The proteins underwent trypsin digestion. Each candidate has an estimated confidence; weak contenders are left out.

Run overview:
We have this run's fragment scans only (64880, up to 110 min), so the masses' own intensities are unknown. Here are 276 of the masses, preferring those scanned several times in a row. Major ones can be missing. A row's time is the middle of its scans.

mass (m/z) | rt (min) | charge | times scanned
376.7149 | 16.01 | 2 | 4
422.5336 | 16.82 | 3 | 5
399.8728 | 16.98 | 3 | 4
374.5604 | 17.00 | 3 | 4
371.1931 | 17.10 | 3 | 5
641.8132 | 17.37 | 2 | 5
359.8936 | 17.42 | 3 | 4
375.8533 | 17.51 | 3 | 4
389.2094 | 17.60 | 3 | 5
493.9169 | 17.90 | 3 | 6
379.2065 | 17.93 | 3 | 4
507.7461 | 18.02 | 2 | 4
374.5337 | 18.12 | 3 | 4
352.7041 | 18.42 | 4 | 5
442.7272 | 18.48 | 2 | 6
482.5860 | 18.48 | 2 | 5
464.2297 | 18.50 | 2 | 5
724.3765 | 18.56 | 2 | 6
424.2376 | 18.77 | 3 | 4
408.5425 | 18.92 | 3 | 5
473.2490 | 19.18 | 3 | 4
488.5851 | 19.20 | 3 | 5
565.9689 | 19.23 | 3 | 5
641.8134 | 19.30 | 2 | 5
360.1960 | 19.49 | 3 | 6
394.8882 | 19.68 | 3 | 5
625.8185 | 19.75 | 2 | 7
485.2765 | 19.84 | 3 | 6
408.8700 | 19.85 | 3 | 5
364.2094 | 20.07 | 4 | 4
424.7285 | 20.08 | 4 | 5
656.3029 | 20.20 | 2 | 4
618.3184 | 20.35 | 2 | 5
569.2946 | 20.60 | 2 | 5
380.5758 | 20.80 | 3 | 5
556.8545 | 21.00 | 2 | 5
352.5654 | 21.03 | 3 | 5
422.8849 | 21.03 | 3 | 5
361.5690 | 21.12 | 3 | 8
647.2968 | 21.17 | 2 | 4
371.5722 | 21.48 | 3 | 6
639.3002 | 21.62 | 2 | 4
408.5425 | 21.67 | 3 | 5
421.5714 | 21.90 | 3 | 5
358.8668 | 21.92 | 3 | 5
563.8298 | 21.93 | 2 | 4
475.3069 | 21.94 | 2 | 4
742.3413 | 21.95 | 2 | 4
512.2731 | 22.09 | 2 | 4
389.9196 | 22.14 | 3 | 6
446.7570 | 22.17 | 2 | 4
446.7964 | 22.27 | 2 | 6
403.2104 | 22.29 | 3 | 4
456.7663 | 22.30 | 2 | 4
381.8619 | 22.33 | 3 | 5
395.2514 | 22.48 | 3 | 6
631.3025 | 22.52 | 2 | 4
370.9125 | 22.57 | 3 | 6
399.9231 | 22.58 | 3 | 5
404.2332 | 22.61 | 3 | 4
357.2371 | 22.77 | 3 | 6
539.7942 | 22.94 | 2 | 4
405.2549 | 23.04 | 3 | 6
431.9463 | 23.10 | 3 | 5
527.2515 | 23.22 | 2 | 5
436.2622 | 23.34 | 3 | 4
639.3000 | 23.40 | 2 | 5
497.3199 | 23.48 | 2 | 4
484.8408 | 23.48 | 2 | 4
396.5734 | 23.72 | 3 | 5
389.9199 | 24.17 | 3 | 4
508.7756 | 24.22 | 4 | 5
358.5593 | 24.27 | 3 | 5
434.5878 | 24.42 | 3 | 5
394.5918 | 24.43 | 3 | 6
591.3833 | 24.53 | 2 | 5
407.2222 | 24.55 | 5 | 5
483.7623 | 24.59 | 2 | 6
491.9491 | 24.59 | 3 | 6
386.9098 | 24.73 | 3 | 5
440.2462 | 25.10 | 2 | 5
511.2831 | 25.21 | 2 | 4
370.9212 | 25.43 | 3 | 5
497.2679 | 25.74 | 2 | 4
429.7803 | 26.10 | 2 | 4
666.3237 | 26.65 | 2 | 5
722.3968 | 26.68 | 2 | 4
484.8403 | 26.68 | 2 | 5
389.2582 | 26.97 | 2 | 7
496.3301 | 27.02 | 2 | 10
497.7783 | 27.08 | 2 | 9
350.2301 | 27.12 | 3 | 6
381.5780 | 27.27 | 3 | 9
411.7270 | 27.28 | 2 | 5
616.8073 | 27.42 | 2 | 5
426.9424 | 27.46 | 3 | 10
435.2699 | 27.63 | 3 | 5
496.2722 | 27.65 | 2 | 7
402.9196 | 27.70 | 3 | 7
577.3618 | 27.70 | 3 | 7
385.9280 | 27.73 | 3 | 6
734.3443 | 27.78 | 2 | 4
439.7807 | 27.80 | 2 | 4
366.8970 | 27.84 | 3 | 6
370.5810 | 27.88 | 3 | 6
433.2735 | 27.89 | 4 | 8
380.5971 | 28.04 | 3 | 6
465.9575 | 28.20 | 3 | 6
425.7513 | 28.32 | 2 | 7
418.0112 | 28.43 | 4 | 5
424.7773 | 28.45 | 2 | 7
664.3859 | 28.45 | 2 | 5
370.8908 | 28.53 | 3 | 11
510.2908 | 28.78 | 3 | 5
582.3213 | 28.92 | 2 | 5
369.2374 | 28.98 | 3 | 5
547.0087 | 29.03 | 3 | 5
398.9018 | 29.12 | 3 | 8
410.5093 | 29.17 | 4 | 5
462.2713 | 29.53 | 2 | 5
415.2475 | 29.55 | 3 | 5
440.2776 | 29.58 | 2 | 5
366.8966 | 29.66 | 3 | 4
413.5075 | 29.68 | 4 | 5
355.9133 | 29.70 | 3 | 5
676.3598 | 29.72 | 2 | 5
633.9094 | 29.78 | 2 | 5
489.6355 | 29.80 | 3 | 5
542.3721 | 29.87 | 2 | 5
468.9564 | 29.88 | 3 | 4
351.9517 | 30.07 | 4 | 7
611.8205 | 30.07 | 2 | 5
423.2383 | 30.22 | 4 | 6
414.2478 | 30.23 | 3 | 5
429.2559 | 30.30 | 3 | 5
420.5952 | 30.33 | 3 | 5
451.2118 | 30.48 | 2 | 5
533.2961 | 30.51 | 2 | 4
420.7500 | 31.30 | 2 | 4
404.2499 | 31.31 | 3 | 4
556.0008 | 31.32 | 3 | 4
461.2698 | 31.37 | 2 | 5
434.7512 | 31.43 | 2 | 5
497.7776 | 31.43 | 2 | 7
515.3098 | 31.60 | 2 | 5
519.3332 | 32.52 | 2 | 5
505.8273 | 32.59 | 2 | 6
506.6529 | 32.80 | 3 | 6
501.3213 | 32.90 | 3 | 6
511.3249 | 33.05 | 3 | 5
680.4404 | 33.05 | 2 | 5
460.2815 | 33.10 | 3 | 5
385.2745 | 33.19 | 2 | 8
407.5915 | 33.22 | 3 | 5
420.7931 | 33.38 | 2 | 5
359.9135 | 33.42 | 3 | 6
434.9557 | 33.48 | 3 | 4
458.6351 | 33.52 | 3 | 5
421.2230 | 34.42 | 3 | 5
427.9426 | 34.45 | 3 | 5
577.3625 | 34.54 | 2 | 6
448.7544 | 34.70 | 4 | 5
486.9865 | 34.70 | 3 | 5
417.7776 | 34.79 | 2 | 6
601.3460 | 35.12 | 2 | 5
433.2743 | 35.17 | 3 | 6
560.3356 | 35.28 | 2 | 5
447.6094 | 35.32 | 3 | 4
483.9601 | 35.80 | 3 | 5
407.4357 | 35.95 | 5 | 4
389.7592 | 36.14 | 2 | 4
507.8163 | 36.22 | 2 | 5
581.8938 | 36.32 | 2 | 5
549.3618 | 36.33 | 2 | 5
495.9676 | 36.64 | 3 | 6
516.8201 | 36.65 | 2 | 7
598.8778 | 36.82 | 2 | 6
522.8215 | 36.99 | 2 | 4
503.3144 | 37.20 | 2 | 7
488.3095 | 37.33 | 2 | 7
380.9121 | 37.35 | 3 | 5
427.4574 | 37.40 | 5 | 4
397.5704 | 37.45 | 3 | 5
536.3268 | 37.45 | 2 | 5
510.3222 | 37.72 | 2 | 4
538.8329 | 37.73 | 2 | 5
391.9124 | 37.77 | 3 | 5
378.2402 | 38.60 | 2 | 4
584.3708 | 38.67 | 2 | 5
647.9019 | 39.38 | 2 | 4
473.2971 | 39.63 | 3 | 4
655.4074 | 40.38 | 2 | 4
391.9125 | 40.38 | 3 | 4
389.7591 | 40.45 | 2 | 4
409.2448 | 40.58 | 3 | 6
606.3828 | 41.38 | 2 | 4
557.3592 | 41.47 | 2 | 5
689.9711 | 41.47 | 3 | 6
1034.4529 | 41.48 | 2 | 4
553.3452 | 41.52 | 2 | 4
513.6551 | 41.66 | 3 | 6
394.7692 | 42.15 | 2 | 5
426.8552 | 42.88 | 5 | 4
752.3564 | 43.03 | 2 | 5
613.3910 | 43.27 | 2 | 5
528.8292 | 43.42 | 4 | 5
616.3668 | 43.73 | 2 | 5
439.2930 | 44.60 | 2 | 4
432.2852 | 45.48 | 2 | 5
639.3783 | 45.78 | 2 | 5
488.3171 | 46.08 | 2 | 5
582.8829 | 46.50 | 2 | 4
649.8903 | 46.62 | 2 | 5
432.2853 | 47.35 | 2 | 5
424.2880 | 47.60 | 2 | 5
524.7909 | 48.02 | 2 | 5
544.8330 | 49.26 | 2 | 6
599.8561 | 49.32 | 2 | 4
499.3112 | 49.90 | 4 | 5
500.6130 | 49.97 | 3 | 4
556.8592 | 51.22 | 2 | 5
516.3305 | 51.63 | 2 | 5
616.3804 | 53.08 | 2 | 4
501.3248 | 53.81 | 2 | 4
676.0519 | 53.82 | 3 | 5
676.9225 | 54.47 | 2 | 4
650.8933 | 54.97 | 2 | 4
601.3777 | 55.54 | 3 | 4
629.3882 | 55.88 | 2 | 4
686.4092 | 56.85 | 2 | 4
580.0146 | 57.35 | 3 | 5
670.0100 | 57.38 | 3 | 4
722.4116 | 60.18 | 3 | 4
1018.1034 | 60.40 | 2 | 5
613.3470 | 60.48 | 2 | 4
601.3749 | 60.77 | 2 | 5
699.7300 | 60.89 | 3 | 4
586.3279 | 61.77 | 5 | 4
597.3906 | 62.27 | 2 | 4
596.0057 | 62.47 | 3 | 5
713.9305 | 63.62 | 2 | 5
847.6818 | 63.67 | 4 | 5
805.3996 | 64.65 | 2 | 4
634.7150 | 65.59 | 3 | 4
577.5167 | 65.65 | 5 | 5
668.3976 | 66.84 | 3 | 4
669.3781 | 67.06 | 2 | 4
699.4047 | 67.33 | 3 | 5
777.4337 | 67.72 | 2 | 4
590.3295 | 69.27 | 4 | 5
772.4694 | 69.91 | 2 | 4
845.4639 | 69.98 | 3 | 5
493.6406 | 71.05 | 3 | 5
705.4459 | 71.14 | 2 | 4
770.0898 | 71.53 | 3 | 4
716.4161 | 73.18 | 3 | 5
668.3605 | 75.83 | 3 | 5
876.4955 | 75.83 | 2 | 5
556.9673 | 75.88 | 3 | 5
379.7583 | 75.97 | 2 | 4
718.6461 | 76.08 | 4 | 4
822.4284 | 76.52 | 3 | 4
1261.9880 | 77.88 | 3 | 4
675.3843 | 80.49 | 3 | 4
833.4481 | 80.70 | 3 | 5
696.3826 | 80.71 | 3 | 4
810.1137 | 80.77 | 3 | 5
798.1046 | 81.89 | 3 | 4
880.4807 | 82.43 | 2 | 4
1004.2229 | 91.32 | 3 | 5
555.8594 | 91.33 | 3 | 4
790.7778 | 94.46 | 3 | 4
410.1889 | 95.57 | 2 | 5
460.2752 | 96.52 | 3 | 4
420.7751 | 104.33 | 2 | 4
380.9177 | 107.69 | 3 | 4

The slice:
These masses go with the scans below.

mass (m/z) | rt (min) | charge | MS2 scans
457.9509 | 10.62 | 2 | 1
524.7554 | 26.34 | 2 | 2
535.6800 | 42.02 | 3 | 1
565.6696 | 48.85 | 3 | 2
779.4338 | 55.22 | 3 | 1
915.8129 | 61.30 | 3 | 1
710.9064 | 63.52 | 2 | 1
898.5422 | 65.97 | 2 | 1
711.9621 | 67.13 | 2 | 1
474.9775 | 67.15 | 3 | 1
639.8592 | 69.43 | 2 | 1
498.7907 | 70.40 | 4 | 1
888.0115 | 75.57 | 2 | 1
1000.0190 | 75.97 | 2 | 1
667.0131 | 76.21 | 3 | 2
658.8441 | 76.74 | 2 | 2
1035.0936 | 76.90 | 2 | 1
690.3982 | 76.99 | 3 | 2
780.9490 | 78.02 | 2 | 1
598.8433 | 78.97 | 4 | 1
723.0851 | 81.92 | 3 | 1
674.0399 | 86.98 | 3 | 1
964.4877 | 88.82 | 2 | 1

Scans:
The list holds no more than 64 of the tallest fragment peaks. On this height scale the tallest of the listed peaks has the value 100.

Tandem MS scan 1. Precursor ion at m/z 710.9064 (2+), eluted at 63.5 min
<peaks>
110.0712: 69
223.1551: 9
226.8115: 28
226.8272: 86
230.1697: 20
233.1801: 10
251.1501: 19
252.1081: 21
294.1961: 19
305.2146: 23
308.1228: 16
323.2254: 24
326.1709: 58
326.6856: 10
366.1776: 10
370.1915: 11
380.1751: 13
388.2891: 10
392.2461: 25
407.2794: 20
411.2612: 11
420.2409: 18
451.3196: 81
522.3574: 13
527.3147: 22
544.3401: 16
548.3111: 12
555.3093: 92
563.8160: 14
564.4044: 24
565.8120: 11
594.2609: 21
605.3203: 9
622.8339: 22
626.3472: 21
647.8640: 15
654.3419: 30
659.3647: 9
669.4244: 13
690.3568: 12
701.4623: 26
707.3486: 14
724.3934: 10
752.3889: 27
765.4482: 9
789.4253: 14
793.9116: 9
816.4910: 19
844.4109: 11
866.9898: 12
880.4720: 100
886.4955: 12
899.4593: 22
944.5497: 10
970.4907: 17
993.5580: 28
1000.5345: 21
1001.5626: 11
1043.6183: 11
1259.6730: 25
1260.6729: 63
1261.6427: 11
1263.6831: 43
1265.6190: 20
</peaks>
Fragment annotation: 451.3196 is y1 +K[TMTpro]; 522.3574 is y2 +A; 669.4244 is y3 +F; 816.4910 is y4 +F; 420.2409 is b1 +[TMTpro]-D; 605.3203 is b3 +QG; 752.3889 is b4 +F; 899.4593 is b5 +F; 970.4907 is b6 +A; 392.2461 is a1; 724.3934 is a4; 305.2146 is whole tag
Rank 1: [TMTpro]-DQGFFAK[TMTpro]
Estimated confidence: near certain

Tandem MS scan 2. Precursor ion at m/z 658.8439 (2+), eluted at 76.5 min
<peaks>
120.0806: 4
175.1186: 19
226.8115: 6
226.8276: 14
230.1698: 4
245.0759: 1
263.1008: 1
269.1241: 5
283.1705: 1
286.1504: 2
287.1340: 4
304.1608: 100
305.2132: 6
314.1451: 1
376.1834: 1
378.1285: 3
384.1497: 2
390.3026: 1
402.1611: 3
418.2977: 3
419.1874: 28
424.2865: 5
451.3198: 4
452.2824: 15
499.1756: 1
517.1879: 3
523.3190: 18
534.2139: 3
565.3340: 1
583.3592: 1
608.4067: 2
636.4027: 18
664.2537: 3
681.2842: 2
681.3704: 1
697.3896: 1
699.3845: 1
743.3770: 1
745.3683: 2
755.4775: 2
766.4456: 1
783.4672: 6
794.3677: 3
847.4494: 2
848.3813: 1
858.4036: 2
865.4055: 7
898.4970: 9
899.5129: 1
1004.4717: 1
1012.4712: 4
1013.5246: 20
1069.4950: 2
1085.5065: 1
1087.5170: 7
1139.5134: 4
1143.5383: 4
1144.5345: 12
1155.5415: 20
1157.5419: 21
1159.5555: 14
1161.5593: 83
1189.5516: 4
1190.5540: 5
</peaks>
Fragment annotation: 175.1186 is y1 +R; 304.1608 is y2 +E; 419.1874 is y3 +D; 534.2139 is y4 +D; 681.2842 is y5 +F; 794.3677 is y6 +L; 865.4055 is y7 +A; 452.2824 is b1 +[TMTpro]-F; 523.3190 is b2 +A; 636.4027 is b3 +L; 783.4672 is b4 +F; 898.4970 is b5 +D; 1013.5246 is b6 +D; 286.1504 is y2-H2O; 287.1340 is y2-NH3; 402.1611 is y3-NH3; 517.1879 is y4-NH3; 664.2537 is y5-NH3; 848.3813 is y7-NH3; 424.2865 is a1; 608.4067 is a3; 755.4775 is a4; 245.0759 is int DE; 263.1008 is int FD; 376.1834 is int LFD; 378.1285 is int FDD; 120.0806 is F immonium; 305.2132 is whole tag
Rank 1: [TMTpro]-FALFDDER
Estimated confidence: near certain

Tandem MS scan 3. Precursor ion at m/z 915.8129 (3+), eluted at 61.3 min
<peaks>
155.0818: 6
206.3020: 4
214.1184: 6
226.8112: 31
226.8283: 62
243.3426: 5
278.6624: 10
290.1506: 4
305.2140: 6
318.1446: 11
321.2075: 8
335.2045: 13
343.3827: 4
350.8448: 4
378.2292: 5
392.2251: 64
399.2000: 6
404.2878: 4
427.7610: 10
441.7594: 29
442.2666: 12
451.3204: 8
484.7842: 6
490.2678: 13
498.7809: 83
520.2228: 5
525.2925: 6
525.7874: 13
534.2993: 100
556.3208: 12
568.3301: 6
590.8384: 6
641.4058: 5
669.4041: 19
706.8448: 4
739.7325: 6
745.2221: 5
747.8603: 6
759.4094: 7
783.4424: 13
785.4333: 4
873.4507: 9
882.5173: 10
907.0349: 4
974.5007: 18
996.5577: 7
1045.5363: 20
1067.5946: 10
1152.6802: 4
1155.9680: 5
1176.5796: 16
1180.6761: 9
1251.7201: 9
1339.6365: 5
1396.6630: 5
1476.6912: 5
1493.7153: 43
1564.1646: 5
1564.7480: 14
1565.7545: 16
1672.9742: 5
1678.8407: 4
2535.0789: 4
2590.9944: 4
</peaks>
Fragment annotation: 759.4094 is y6; 873.4507 is y7 +N; 974.5007 is y8 +T; 1045.5363 is y9 +A; 1176.5796 is y10 +M; 1339.6365 is y11 +Y; 1396.6630 is y12 +G; 1493.7153 is y13 +P; 1564.7480 is y14 +A; 442.2666 is b1 +[TMTpro]-H; 556.3208 is b2 +N; 278.6624 is b2++; 669.4041 is b3 +I; 335.2045 is b3++; 783.4424 is b4 +N; 392.2251 is b4++; 882.5173 is b5 +V; 441.7594 is b5++; 996.5577 is b6 +N; 498.7809 is b6++; 1067.5946 is b7 +A; 534.2993 is b7++; 1180.6761 is b8 +I; 590.8384 is b8++; 1251.7201 is b9 +A; 1476.6912 is y13-NH3; 490.2678 is b6-NH3++; 525.2925 is b7-H2O++; 525.7874 is b7-NH3++; 641.4058 is a3; 1152.6802 is a8; 155.0818 is int PG; 214.1184 is int NV; 318.1446 is int PGY; 399.2000 is int NVNA; 520.2228 is int PGYMA; 305.2140 is whole tag; 1565.7545 is y14 isotope
Rank 1: [TMTpro]-HNINVNAIAPGYMATNNTQQLR via the M+1 peak
Estimated confidence: near certain

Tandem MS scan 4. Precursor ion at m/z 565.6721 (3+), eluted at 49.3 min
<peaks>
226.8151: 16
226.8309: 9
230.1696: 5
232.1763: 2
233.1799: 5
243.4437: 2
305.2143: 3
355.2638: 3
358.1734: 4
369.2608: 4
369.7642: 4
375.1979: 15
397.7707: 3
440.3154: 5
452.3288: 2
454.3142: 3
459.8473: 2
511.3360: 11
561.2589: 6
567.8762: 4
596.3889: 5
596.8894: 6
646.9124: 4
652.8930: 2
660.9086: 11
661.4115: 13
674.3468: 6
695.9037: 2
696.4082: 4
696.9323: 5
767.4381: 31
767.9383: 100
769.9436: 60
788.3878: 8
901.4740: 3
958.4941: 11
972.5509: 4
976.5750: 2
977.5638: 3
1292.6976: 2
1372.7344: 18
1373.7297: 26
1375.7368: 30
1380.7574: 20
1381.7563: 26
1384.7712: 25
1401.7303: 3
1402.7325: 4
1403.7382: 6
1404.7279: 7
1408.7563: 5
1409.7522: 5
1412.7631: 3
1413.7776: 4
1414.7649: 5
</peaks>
Fragment annotation: 375.1979 is y3 +AER; 561.2589 is y5 +GE; 674.3468 is y6 +L; 788.3878 is y7 +N; 901.4740 is y8 +I; 958.4941 is y9 +G; 369.2608 is b1++ +[TMTpro]-K[TMTpro]; 397.7707 is b2++ +G; 454.3142 is b3++ +I; 511.3360 is b4++ +N; 567.8762 is b5++ +L; 596.3889 is b6++ +G; 660.9086 is b7++ +E; 358.1734 is y3-NH3; 305.2143 is whole tag; 596.8894 is b6++ isotope; 661.4115 is b7++ isotope
Rank 1: [TMTpro]-K[TMTpro]GINLGEAER
Estimated confidence: near certain

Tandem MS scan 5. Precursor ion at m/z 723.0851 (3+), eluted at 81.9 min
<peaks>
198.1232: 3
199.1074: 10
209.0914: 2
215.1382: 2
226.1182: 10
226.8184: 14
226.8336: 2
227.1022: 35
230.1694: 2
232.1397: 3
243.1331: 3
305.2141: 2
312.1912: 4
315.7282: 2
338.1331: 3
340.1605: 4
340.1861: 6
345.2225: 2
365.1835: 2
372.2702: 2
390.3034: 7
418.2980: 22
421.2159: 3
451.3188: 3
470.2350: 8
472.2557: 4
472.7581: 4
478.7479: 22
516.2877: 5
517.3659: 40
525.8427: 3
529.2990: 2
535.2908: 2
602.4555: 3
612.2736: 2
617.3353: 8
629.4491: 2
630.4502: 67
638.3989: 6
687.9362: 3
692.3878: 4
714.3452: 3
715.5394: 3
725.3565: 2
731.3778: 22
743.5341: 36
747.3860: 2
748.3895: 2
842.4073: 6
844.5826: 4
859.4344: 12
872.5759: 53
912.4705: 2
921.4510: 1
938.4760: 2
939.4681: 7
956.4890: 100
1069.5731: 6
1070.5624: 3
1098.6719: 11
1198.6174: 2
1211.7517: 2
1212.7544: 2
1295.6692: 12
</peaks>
Fragment annotation: 232.1397 is y2 +GR; 345.2225 is y3 +I; 516.2877 is y5 +GN; 617.3353 is y6 +T; 731.3778 is y7 +N; 859.4344 is y8 +Q; 956.4890 is y9 +P; 478.7479 is y9++; 1069.5731 is y10 +I; 535.2908 is y10++; 1198.6174 is y11 +E; 1295.6692 is y12 +P; 418.2980 is b1 +[TMTpro]-I; 517.3659 is b2 +V; 630.4502 is b3 +L; 743.5341 is b4 +I; 872.5759 is b5 +E; 1098.6719 is b7 +PE; 1211.7517 is b8 +I; 714.3452 is y7-NH3; 842.4073 is y8-NH3; 421.2159 is y8-H2O++; 938.4760 is y9-H2O; 939.4681 is y9-NH3; 470.2350 is y9-NH3++; 390.3034 is a1; 602.4555 is a3; 715.5394 is a4; 844.5826 is a5; 198.1232 is int PQ-CO; 199.1074 is int EP-CO; 209.0914 is int EP-H2O; 215.1382 is int IE-CO; 226.1182 is int PQ; 227.1022 is int EP; 243.1331 is int IE; 340.1605 is int PQN; 340.1861 is int IEP; 612.2736 is int PQNTGN; 305.2141 is whole tag; 1212.7544 is b8 isotope
Rank 1: [TMTpro]-IVLIEPEIPQNTGNIGR
Estimated confidence: near certain

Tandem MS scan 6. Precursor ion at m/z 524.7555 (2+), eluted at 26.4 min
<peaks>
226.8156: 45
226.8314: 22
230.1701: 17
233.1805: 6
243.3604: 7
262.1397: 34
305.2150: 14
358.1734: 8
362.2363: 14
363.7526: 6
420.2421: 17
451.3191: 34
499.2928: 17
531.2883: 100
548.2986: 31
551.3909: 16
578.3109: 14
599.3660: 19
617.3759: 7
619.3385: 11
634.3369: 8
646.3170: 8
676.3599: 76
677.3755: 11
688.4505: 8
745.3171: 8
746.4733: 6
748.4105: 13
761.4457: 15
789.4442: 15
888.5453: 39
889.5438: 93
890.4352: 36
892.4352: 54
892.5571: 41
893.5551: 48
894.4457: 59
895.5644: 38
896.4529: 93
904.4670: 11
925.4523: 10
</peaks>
Fragment annotation: no ion series assigned
Rank 1: unidentified

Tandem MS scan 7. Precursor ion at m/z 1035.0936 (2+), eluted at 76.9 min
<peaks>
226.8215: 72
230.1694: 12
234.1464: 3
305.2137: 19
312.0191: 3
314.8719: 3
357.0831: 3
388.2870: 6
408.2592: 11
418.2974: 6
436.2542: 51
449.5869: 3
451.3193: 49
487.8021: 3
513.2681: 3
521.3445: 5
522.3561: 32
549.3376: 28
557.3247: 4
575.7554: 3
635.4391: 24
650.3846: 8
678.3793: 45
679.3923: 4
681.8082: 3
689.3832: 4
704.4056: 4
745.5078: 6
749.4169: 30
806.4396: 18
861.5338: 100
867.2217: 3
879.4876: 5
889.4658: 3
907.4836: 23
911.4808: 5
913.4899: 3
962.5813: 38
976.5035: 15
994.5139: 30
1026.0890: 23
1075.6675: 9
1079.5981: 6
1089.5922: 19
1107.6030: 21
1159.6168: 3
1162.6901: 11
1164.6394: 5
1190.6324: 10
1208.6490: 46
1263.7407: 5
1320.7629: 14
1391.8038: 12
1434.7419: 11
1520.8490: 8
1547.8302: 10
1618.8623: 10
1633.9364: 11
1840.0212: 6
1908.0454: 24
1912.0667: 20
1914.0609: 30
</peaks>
Fragment annotation: 451.3193 is y1 +K[TMTpro]; 522.3561 is y2 +A; 635.4391 is y3 +L; 861.5338 is y5 +PE; 962.5813 is y6 +T; 1075.6675 is y7 +I; 1162.6901 is y8 +S; 1263.7407 is y9 +T; 1320.7629 is y10 +G; 1391.8038 is y11 +A; 1520.8490 is y12 +E; 1633.9364 is y13 +L; 436.2542 is b1 +[TMTpro]-M; 549.3376 is b2 +L; 678.3793 is b3 +E; 749.4169 is b4 +A; 806.4396 is b5 +G; 907.4836 is b6 +T; 994.5139 is b7 +S; 1107.6030 is b8 +I; 1208.6490 is b9 +T; 1434.7419 is b11 +PE; 1547.8302 is b12 +L; 1618.8623 is b13 +A; 976.5035 is b7-H2O; 1089.5922 is b8-H2O; 1190.6324 is b9-H2O; 408.2592 is a1; 521.3445 is a2; 650.3846 is a3; 879.4876 is a6; 1026.0890 is prec-H2O++; 305.2137 is whole tag
Rank 1: [TMTpro]-MLEAGTSITPELAK[TMTpro]
Estimated confidence: near certain

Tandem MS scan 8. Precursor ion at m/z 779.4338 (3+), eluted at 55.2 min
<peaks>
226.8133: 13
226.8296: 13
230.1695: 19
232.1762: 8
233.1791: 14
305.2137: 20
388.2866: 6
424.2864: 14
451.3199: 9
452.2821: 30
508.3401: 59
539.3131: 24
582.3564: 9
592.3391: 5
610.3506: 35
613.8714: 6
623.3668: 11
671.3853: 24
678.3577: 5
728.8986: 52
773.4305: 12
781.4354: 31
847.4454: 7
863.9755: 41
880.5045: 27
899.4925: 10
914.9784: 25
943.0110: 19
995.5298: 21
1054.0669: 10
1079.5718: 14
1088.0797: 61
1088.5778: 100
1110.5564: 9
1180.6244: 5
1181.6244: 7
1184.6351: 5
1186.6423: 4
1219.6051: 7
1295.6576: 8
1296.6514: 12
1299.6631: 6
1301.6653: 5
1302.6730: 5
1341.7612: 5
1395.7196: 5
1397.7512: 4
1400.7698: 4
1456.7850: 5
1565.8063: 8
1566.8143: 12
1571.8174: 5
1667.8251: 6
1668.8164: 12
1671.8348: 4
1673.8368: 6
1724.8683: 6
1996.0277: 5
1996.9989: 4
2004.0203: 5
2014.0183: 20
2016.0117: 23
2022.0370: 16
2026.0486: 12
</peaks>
Fragment annotation: 451.3199 is y1 +K[TMTpro]; 508.3401 is y2 +G; 623.3668 is y3 +D; 781.4354 is y5 +GT; 880.5045 is y6 +V; 995.5298 is y7 +D; 1110.5564 is y8 +D; 863.9755 is y11++ +PSK[TMTpro]; 899.4925 is y12++ +A; 943.0110 is y13++ +S; 452.2821 is b1 +[TMTpro]-F; 539.3131 is b2 +S; 610.3506 is b3 +A; 613.8714 is b6++ +PSK[TMTpro]; 1341.7612 is b7 +D; 671.3853 is b7++; 1456.7850 is b8 +D; 728.8986 is b8++; 914.9784 is b12++; 592.3391 is b3-H2O; 424.2864 is a1; 582.3564 is a3; 773.4305 is prec-H2O+++; 847.4454 is int PSK[TMTpro]DD; 305.2137 is whole tag
Rank 1: [TMTpro]-FSAPSK[TMTpro]DDVGTDGK[TMTpro]
Estimated confidence: near certain

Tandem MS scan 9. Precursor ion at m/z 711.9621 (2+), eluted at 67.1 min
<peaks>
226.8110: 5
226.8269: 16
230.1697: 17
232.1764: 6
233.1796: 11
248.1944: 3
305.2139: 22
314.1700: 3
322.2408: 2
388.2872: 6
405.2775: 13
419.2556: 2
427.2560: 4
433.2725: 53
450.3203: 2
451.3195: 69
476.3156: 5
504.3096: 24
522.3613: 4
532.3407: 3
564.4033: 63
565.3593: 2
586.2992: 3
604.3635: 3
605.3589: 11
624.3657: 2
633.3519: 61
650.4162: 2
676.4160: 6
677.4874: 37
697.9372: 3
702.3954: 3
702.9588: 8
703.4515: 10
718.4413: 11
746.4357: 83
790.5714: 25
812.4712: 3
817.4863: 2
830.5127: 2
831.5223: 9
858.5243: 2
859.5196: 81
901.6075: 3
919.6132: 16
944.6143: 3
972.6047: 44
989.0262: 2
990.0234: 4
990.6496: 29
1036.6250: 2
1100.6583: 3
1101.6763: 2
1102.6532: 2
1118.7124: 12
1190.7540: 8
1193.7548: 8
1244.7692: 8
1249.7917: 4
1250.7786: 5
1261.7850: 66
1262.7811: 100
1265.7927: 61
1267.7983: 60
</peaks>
Fragment annotation: 451.3195 is y1 +K[TMTpro]; 564.4033 is y2 +L; 677.4874 is y3 +I; 790.5714 is y4 +L; 919.6132 is y5 +E; 990.6496 is y6 +A; 433.2725 is b1 +[TMTpro]-Q; 504.3096 is b2 +A; 633.3519 is b3 +E; 746.4357 is b4 +L; 859.5196 is b5 +I; 972.6047 is b6 +L; 901.6075 is y5-H2O; 405.2775 is a1; 476.3156 is a2; 605.3589 is a3; 718.4413 is a4; 831.5223 is a5; 944.6143 is a6; 702.9588 is prec-H2O++; 703.4515 is prec-NH3++; 314.1700 is int AEL; 427.2560 is int AELI; 305.2139 is whole tag
Rank 1: [TMTpro]-QAELILK[TMTpro]
Estimated confidence: near certain

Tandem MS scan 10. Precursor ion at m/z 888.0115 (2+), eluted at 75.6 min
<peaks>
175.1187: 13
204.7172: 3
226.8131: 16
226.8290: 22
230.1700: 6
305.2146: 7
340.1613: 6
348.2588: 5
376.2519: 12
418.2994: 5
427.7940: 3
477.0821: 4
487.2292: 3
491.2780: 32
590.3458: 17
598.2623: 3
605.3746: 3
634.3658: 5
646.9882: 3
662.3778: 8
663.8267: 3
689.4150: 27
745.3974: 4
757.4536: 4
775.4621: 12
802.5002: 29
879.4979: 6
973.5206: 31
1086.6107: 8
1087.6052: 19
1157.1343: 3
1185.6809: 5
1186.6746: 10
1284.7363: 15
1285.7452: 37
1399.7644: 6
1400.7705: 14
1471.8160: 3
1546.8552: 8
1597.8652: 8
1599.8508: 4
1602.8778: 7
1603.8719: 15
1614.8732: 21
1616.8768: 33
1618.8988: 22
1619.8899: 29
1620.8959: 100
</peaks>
Fragment annotation: 175.1187 is y1 +R; 634.3658 is y5; 973.5206 is y8 +PNQ; 1086.6107 is y9 +L; 1185.6809 is y10 +V; 1284.7363 is y11 +V; 1399.7644 is y12 +D; 376.2519 is b1 +[TMTpro]-A; 491.2780 is b2 +D; 590.3458 is b3 +V; 689.4150 is b4 +V; 802.5002 is b5 +L; 745.3974 is y6-NH3; 348.2588 is a1; 879.4979 is prec-NH3++; 340.1613 is int PNQ; 487.2292 is int PNQF; 305.2146 is whole tag
Rank 1: [TMTpro]-ADVVLPNQFQALR
Estimated confidence: near certain

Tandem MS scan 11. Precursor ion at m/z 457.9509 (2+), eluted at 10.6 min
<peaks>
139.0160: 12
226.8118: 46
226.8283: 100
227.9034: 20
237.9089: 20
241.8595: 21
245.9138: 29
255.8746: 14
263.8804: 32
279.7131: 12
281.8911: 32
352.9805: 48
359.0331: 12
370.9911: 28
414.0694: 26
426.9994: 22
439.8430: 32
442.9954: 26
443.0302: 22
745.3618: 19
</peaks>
Fragment annotation: no ion series assigned
Rank 1: no reliable match

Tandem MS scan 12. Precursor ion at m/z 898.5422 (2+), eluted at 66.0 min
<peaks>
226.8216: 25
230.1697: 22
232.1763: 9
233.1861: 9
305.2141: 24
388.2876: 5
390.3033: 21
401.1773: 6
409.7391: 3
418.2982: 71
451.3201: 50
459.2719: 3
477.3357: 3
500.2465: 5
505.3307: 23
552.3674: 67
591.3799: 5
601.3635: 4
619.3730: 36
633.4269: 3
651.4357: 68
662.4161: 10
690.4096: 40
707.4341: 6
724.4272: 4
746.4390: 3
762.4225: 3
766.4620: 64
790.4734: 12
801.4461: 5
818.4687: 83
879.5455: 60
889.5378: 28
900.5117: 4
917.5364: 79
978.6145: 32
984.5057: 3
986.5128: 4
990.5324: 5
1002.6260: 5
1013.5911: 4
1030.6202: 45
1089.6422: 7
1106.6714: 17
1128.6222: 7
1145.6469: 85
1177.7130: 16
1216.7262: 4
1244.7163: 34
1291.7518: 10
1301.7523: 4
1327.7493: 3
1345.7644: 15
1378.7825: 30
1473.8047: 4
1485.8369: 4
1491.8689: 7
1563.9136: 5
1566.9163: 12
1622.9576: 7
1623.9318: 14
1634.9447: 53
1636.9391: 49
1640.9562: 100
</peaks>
Fragment annotation: 451.3201 is y1 +K[TMTpro]; 552.3674 is y2 +T; 651.4357 is y3 +V; 766.4620 is y4 +D; 879.5455 is y5 +I; 978.6145 is y6 +V; 1106.6714 is y7 +Q; 1177.7130 is y8 +A; 1291.7518 is y9 +N; 1378.7825 is y10 +S; 418.2982 is b1 +[TMTpro]-L; 505.3307 is b2 +S; 619.3730 is b3 +N; 690.4096 is b4 +A; 818.4687 is b5 +Q; 917.5364 is b6 +V; 1030.6202 is b7 +I; 1145.6469 is b8 +D; 1244.7163 is b9 +V; 1345.7644 is b10 +T; 633.4269 is y3-H2O; 1089.6422 is y7-NH3; 601.3635 is b3-H2O; 801.4461 is b5-NH3; 900.5117 is b6-NH3; 1013.5911 is b7-NH3; 1128.6222 is b8-NH3; 1327.7493 is b10-H2O; 390.3033 is a1; 477.3357 is a2; 591.3799 is a3; 662.4161 is a4; 790.4734 is a5; 1002.6260 is a7; 1216.7262 is a9; 889.5378 is prec-H2O++; 401.1773 is int SNAQ; 305.2141 is whole tag
Rank 1: [TMTpro]-LSNAQVIDVTK[TMTpro]
Estimated confidence: near certain

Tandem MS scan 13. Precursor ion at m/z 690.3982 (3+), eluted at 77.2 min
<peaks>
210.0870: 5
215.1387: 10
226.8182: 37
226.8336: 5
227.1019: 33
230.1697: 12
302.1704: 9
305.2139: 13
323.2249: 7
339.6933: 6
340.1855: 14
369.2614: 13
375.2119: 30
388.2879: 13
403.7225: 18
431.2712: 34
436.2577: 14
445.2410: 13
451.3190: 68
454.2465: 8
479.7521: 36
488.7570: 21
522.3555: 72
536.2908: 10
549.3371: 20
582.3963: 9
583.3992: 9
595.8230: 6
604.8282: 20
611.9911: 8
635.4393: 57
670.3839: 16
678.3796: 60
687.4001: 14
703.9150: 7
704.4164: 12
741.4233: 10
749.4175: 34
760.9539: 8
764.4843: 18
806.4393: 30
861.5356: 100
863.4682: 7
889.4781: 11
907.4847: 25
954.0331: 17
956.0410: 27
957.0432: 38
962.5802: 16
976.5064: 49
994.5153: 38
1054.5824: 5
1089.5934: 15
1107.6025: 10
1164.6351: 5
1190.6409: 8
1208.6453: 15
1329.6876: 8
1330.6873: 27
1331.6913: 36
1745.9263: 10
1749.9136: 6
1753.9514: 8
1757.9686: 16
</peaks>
Same neutral mass as scan 7, in a different charge state and at about the same time. The peaks in common include that scan's b7, b8, b9, y1, y2, y3, y5 and y6.
Fragment annotation: 451.3190 is y1 +K[TMTpro]; 522.3555 is y2 +A; 635.4393 is y3 +L; 764.4843 is y4 +E; 861.5356 is y5 +P; 431.2712 is y5++; 962.5802 is y6 +T; 436.2577 is b1 +[TMTpro]-M; 549.3371 is b2 +L; 678.3796 is b3 +E; 749.4175 is b4 +A; 806.4393 is b5 +G; 907.4847 is b6 +T; 994.5153 is b7 +S; 1107.6025 is b8 +I; 1208.6453 is b9 +T; 687.4001 is y11-H2O++; 889.4781 is b6-H2O; 976.5064 is b7-H2O; 1089.5934 is b8-H2O; 1190.6409 is b9-H2O; 215.1387 is int IT; 227.1019 is int PE; 302.1704 is int TSI; 340.1855 is int PEL; 305.2139 is whole tag
Rank 1: [TMTpro]-MLEAGTSITPELAK[TMTpro]
Estimated confidence: near certain

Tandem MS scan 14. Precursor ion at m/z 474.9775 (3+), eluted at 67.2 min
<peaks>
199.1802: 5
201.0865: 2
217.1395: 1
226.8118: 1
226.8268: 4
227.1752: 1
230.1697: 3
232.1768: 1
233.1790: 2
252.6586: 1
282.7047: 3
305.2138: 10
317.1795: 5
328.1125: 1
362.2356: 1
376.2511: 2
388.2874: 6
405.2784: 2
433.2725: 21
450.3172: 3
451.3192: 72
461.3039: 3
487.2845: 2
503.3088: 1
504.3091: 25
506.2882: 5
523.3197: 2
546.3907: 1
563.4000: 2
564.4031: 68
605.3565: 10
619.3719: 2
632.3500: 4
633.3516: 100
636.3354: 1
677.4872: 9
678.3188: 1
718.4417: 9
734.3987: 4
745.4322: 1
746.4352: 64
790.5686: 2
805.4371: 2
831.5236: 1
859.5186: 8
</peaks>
Same neutral mass as scan 9, in a different charge state and at about the same time. Recurring here: that scan's b2, b3, b4, b5, y1, y2, y3 and y4.
Fragment annotation: 451.3192 is y1 +K[TMTpro]; 564.4031 is y2 +L; 282.7047 is y2++; 677.4872 is y3 +I; 790.5686 is y4 +L; 433.2725 is b1 +[TMTpro]-Q; 504.3091 is b2 +A; 633.3516 is b3 +E; 746.4352 is b4 +L; 859.5186 is b5 +I; 546.3907 is y2-H2O; 487.2845 is b2-NH3; 405.2784 is a1; 605.3565 is a3; 718.4417 is a4; 831.5236 is a5; 199.1802 is int LI-CO; 201.0865 is int AE; 227.1752 is int LI; 305.2138 is whole tag
Rank 1: [TMTpro]-QAELILK[TMTpro]
Estimated confidence: near certain

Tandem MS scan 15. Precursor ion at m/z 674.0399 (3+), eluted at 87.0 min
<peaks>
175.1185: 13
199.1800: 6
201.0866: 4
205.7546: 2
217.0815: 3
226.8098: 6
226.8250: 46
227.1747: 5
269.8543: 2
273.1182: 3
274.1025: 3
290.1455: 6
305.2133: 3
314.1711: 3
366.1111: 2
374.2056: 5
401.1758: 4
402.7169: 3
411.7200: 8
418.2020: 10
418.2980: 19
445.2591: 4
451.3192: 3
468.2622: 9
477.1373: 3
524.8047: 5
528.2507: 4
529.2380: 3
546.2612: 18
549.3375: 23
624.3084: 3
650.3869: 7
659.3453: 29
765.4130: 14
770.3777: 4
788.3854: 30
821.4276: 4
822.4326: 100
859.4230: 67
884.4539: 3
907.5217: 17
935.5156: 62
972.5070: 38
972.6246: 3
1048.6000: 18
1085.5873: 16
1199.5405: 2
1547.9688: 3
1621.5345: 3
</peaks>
Fragment annotation: 175.1185 is y1 +R; 290.1455 is y2 +D; 418.2020 is y3 +Q; 546.2612 is y4 +Q; 659.3453 is y5 +I; 788.3854 is y6 +E; 859.4230 is y7 +A; 972.5070 is y8 +L; 1085.5873 is y9 +L; 418.2980 is b1 +[TMTpro]-L; 549.3375 is b2 +M; 650.3869 is b3 +T; 765.4130 is b4 +D; 822.4326 is b5 +G; 935.5156 is b6 +I; 1048.6000 is b7 +L; 273.1182 is y2-NH3; 401.1758 is y3-NH3; 528.2507 is y4-H2O; 529.2380 is y4-NH3; 770.3777 is y6-H2O; 907.5217 is a6; 199.1800 is int IL-CO; 201.0866 is int AE; 217.0815 is int TD; 227.1747 is int IL; 274.1025 is int TDG; 314.1711 is int LAE; 305.2133 is whole tag
Rank 1: [TMTpro]-LMTDGILLAEIQQDR
Estimated confidence: near certain

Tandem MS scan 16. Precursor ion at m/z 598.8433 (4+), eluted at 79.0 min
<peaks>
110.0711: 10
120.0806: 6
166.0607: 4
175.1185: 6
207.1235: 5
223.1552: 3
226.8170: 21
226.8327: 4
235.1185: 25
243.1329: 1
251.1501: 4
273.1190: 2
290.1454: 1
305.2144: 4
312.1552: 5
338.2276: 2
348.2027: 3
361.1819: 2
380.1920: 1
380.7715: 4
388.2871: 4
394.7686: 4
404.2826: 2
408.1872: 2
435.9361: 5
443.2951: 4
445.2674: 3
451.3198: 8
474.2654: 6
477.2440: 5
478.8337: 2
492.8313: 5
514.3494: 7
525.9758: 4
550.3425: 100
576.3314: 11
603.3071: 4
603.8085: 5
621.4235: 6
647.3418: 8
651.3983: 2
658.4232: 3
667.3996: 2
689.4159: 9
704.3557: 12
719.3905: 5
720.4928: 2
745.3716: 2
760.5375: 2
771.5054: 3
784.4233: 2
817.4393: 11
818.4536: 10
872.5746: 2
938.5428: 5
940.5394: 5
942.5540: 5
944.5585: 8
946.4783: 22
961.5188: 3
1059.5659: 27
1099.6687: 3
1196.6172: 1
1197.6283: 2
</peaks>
Fragment annotation: 175.1185 is y1 +R; 290.1454 is y2 +D; 361.1819 is y3 +A; 474.2654 is y4 +I; 603.3071 is y5 +E; 704.3557 is y6 +T; 817.4393 is y7 +I; 946.4783 is y8 +E; 1059.5659 is y9 +L; 1196.6172 is y10 +H; 647.3418 is y11++ +P; 338.2276 is b3++ +[TMTpro]-RIT; 394.7686 is b4++ +L; 443.2951 is b5++ +P; 492.8313 is b6++ +V; 1099.6687 is b7 +D; 550.3425 is b7++; 667.3996 is b9++ +PH; 445.2674 is b9+++; 525.9758 is b11+++ +LE; 273.1190 is y2-NH3; 658.4232 is b3-NH3; 771.5054 is b4-NH3; 207.1235 is int PH-CO; 223.1552 is int HL-CO; 235.1185 is int PH; 243.1329 is int LE; 251.1501 is int HL; 312.1552 is int PVD; 348.2027 is int PHL; 380.1920 is int HLE; 477.2440 is int PHLE; 110.0711 is H immonium; 305.2144 is whole tag; 1197.6283 is y10 isotope
Rank 1: [TMTpro]-RITLPVDPHLEITEIADR
Estimated confidence: near certain

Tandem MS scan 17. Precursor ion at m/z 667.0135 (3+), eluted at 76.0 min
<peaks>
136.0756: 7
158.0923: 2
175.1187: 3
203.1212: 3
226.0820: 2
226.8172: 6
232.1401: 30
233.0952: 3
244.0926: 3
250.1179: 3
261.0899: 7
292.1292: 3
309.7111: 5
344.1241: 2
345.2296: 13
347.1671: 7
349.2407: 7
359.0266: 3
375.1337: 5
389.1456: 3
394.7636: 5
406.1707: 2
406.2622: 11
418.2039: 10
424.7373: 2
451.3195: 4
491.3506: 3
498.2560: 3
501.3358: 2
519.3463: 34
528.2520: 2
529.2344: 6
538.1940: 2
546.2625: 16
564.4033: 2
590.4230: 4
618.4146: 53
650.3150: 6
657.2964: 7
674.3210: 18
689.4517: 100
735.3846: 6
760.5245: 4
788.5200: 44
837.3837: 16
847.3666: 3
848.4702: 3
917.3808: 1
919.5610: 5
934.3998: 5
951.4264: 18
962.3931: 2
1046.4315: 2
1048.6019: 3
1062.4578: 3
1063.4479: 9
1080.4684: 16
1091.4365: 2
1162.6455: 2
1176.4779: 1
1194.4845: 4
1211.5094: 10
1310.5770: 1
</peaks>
Fragment annotation: 175.1187 is y1 +R; 232.1401 is y2 +G; 347.1671 is y3 +D; 418.2039 is y4 +A; 546.2625 is y5 +Q; 674.3210 is y6 +Q; 837.3837 is y7 +Y; 951.4264 is y8 +N; 1080.4684 is y9 +E; 1211.5094 is y10 +M; 1310.5770 is y11 +V; 406.2622 is b1 +[TMTpro]-T; 519.3463 is b2 +L; 618.4146 is b3 +V; 689.4517 is b4 +A; 788.5200 is b5 +V; 919.5610 is b6 +M; 1048.6019 is b7 +E; 1162.6455 is b8 +N; 158.0923 is y1-NH3; 528.2520 is y5-H2O; 529.2344 is y5-NH3; 657.2964 is y6-NH3; 934.3998 is y8-NH3; 1062.4578 is y9-H2O; 1063.4479 is y9-NH3; 1194.4845 is y10-NH3; 501.3358 is b2-H2O; 491.3506 is a2; 590.4230 is a3; 760.5245 is a5; 226.0820 is int EN-H2O; 233.0952 is int ME-CO; 244.0926 is int EN; 261.0899 is int ME; 292.1292 is int YQ; 375.1337 is int MEN; 406.1707 is int NYQ; 538.1940 is int MENY; 136.0756 is Y immonium
Rank 1: [TMTpro]-TLVAVMENYQQADGR
Estimated confidence: near certain

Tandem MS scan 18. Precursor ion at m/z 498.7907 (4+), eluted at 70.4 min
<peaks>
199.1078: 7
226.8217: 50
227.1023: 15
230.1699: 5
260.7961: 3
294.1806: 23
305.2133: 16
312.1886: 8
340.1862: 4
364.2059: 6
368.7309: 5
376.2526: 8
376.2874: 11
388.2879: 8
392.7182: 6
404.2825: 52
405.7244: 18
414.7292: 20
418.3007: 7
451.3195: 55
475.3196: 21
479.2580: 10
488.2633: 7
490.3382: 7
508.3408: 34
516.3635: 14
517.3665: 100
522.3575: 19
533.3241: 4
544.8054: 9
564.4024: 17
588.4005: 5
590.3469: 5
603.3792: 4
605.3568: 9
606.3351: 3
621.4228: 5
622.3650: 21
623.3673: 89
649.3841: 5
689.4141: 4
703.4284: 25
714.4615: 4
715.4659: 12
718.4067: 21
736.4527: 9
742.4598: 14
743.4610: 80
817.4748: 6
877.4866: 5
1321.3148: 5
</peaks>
Fragment annotation: 451.3195 is y1 +K[TMTpro]; 522.3575 is y2 +A; 621.4228 is y3 +V; 418.3007 is b1 +[TMTpro]-L; 533.3241 is b2 +D; 590.3469 is b3 +G; 364.2059 is b4++ +H; 414.7292 is b5++ +T; 488.2633 is b6++ +F; 544.8054 is b7++ +I; 405.7244 is b5-H2O++; 479.2580 is b6-H2O++; 305.2133 is whole tag
Rank 1: [TMTpro]-LDGHTFIPDAVAK[TMTpro]
Estimated confidence: near certain

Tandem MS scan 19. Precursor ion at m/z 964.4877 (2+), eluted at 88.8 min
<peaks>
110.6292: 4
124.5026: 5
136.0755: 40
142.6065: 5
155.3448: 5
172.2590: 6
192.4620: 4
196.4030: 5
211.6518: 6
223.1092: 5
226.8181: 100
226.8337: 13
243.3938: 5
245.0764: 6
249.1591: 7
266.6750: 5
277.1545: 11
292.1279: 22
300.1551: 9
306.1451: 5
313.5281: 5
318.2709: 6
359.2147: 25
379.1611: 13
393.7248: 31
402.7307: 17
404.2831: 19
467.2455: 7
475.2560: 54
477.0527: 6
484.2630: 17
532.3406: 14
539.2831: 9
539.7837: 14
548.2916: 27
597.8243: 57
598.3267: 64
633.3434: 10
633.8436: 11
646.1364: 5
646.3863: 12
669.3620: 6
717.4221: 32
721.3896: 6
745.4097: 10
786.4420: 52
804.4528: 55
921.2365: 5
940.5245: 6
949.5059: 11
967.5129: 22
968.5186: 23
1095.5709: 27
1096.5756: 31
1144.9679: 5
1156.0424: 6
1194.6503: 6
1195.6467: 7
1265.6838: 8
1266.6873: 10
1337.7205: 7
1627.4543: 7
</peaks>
Fragment annotation: no ion series assigned
Rank 1: unidentified

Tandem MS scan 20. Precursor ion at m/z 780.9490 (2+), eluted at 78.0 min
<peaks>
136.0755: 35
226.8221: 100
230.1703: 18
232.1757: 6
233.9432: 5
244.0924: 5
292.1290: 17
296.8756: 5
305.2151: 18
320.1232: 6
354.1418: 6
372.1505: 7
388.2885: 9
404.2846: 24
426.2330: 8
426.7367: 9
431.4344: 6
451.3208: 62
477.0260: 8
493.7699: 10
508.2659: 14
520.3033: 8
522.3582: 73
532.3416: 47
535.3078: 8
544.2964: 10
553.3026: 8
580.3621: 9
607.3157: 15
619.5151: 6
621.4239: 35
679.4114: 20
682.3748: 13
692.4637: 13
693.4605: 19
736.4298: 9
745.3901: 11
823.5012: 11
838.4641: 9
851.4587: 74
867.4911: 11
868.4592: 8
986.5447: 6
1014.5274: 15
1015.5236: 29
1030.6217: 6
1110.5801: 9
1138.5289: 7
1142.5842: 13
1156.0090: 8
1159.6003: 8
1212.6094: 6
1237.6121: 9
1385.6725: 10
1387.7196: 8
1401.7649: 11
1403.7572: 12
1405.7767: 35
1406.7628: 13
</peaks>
Fragment annotation: 451.3208 is y1 +K[TMTpro]; 580.3621 is y2 +E; 535.3078 is b2 +[TMTpro]-TE; 682.3748 is b3 +F; 868.4592 is b4 +W; 1110.5801 is b6 +LE; 305.2151 is whole tag
Rank 1: [TMTpro]-TEFWLEK[TMTpro]
Estimated confidence: very likely

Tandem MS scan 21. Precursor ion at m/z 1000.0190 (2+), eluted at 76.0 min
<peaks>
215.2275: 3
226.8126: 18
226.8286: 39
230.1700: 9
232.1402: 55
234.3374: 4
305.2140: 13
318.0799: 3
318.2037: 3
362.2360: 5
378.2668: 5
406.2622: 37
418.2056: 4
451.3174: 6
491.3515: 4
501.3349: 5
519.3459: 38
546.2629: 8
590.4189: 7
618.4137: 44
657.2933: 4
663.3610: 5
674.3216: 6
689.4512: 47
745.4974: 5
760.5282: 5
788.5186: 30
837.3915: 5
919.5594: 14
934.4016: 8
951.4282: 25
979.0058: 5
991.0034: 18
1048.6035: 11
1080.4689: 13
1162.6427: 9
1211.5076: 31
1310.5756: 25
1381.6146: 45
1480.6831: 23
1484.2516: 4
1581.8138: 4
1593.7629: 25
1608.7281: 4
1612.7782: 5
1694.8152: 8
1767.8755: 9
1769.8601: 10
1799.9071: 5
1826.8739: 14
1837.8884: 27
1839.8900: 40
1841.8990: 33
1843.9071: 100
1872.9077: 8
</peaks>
Same neutral mass as scan 17, at another charge and at about the same time. Shared peaks include scan 17's y4, y5, y6, y7, y8, y9, y10 and y11.
Fragment annotation: 232.1402 is y2 +GR; 418.2056 is y4 +AD; 546.2629 is y5 +Q; 674.3216 is y6 +Q; 837.3915 is y7 +Y; 951.4282 is y8 +N; 1080.4689 is y9 +E; 1211.5076 is y10 +M; 1310.5756 is y11 +V; 1381.6146 is y12 +A; 1480.6831 is y13 +V; 1593.7629 is y14 +L; 406.2622 is b1 +[TMTpro]-T; 519.3459 is b2 +L; 618.4137 is b3 +V; 689.4512 is b4 +A; 788.5186 is b5 +V; 919.5594 is b6 +M; 1048.6035 is b7 +E; 1162.6427 is b8 +N; 1581.8138 is b11 +YQQ; 1767.8755 is b13 +AD; 657.2933 is y6-NH3; 934.4016 is y8-NH3; 501.3349 is b2-H2O; 378.2668 is a1; 491.3515 is a2; 590.4189 is a3; 760.5282 is a5; 991.0034 is prec-H2O++; 305.2140 is whole tag
Rank 1: [TMTpro]-TLVAVMENYQQADGR
Estimated confidence: near certain

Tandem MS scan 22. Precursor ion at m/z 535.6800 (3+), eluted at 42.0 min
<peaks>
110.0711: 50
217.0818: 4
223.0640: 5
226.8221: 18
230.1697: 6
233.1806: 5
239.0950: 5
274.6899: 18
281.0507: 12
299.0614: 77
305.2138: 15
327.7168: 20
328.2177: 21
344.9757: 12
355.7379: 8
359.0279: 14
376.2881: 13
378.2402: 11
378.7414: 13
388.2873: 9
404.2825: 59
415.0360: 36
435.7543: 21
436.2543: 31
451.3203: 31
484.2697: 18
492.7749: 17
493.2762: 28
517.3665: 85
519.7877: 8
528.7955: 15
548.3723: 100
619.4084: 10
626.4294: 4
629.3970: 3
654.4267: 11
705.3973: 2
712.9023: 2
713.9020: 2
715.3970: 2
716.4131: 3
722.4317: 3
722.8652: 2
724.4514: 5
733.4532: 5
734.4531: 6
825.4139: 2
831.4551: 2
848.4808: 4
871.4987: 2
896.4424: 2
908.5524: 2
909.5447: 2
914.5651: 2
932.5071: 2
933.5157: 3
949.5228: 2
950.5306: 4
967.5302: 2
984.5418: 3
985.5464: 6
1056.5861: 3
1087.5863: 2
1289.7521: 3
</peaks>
Fragment annotation: no ion series assigned
Rank 1: not identified
Several fragments fit a peptide of similar m/z: [TMTpro]-VIHTDNAPK[TMTpro] (3+, m/z 534.99): 451.3203 is y1; 517.3665 is b2; 548.3723 is y2; 619.4084 is y3; 654.4267 is b3; 733.4532 is y4; 848.4808 is y5; 949.5228 is y6; 984.5418 is b6

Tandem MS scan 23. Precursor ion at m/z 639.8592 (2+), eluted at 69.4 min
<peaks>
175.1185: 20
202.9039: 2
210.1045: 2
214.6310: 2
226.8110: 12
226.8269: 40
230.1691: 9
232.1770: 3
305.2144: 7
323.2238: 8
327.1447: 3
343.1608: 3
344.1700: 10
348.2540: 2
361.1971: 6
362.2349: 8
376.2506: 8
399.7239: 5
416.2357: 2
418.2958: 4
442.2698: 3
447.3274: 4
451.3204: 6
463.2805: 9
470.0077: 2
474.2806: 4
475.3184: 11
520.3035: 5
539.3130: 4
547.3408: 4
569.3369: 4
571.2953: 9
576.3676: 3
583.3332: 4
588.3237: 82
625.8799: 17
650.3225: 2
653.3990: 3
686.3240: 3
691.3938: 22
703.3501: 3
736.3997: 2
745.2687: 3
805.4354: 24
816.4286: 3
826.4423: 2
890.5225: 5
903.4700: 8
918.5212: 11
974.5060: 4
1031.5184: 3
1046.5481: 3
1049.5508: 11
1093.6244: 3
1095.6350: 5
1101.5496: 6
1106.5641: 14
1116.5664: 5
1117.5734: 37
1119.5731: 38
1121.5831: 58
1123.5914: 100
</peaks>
Fragment annotation: 175.1185 is y1 +R; 361.1971 is y2 +W; 474.2806 is y3 +L; 588.3237 is y4 +N; 703.3501 is y5 +D; 816.4286 is y6 +I; 903.4700 is y7 +S; 376.2506 is b1 +[TMTpro]-A; 463.2805 is b2 +S; 576.3676 is b3 +I; 691.3938 is b4 +D; 805.4354 is b5 +N; 918.5212 is b6 +L; 344.1700 is y2-NH3; 571.2953 is y4-NH3; 686.3240 is y5-NH3; 348.2540 is a1; 890.5225 is a6; 343.1608 is int IDN; 305.2144 is whole tag
Rank 1: [TMTpro]-ASIDNLWR
Estimated confidence: near certain

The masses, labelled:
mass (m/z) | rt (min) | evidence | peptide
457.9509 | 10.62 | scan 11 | unlabelled
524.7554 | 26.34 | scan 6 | unlabelled
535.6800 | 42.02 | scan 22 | unlabelled
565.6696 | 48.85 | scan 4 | [TMTpro]-K[TMTpro]GINLGEAER
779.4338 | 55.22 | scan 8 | [TMTpro]-FSAPSK[TMTpro]DDVGTDGK[TMTpro]
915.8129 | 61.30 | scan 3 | [TMTpro]-HNINVNAIAPGYMATNNTQQLR via the M+1 peak
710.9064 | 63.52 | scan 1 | [TMTpro]-DQGFFAK[TMTpro]
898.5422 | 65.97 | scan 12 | [TMTpro]-LSNAQVIDVTK[TMTpro]
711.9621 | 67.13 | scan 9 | [TMTpro]-QAELILK[TMTpro]
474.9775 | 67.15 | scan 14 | [TMTpro]-QAELILK[TMTpro]
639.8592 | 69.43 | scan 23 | [TMTpro]-ASIDNLWR
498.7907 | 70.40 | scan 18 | [TMTpro]-LDGHTFIPDAVAK[TMTpro]
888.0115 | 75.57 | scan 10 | [TMTpro]-ADVVLPNQFQALR
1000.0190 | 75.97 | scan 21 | [TMTpro]-TLVAVMENYQQADGR
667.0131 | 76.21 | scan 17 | [TMTpro]-TLVAVMENYQQADGR
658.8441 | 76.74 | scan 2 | [TMTpro]-FALFDDER
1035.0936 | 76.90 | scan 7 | [TMTpro]-MLEAGTSITPELAK[TMTpro]
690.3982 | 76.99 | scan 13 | [TMTpro]-MLEAGTSITPELAK[TMTpro]
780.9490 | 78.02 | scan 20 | [TMTpro]-TEFWLEK[TMTpro]
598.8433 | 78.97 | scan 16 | [TMTpro]-RITLPVDPHLEITEIADR
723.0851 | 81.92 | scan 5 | [TMTpro]-IVLIEPEIPQNTGNIGR
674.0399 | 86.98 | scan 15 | [TMTpro]-LMTDGILLAEIQQDR
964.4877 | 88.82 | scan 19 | unlabelled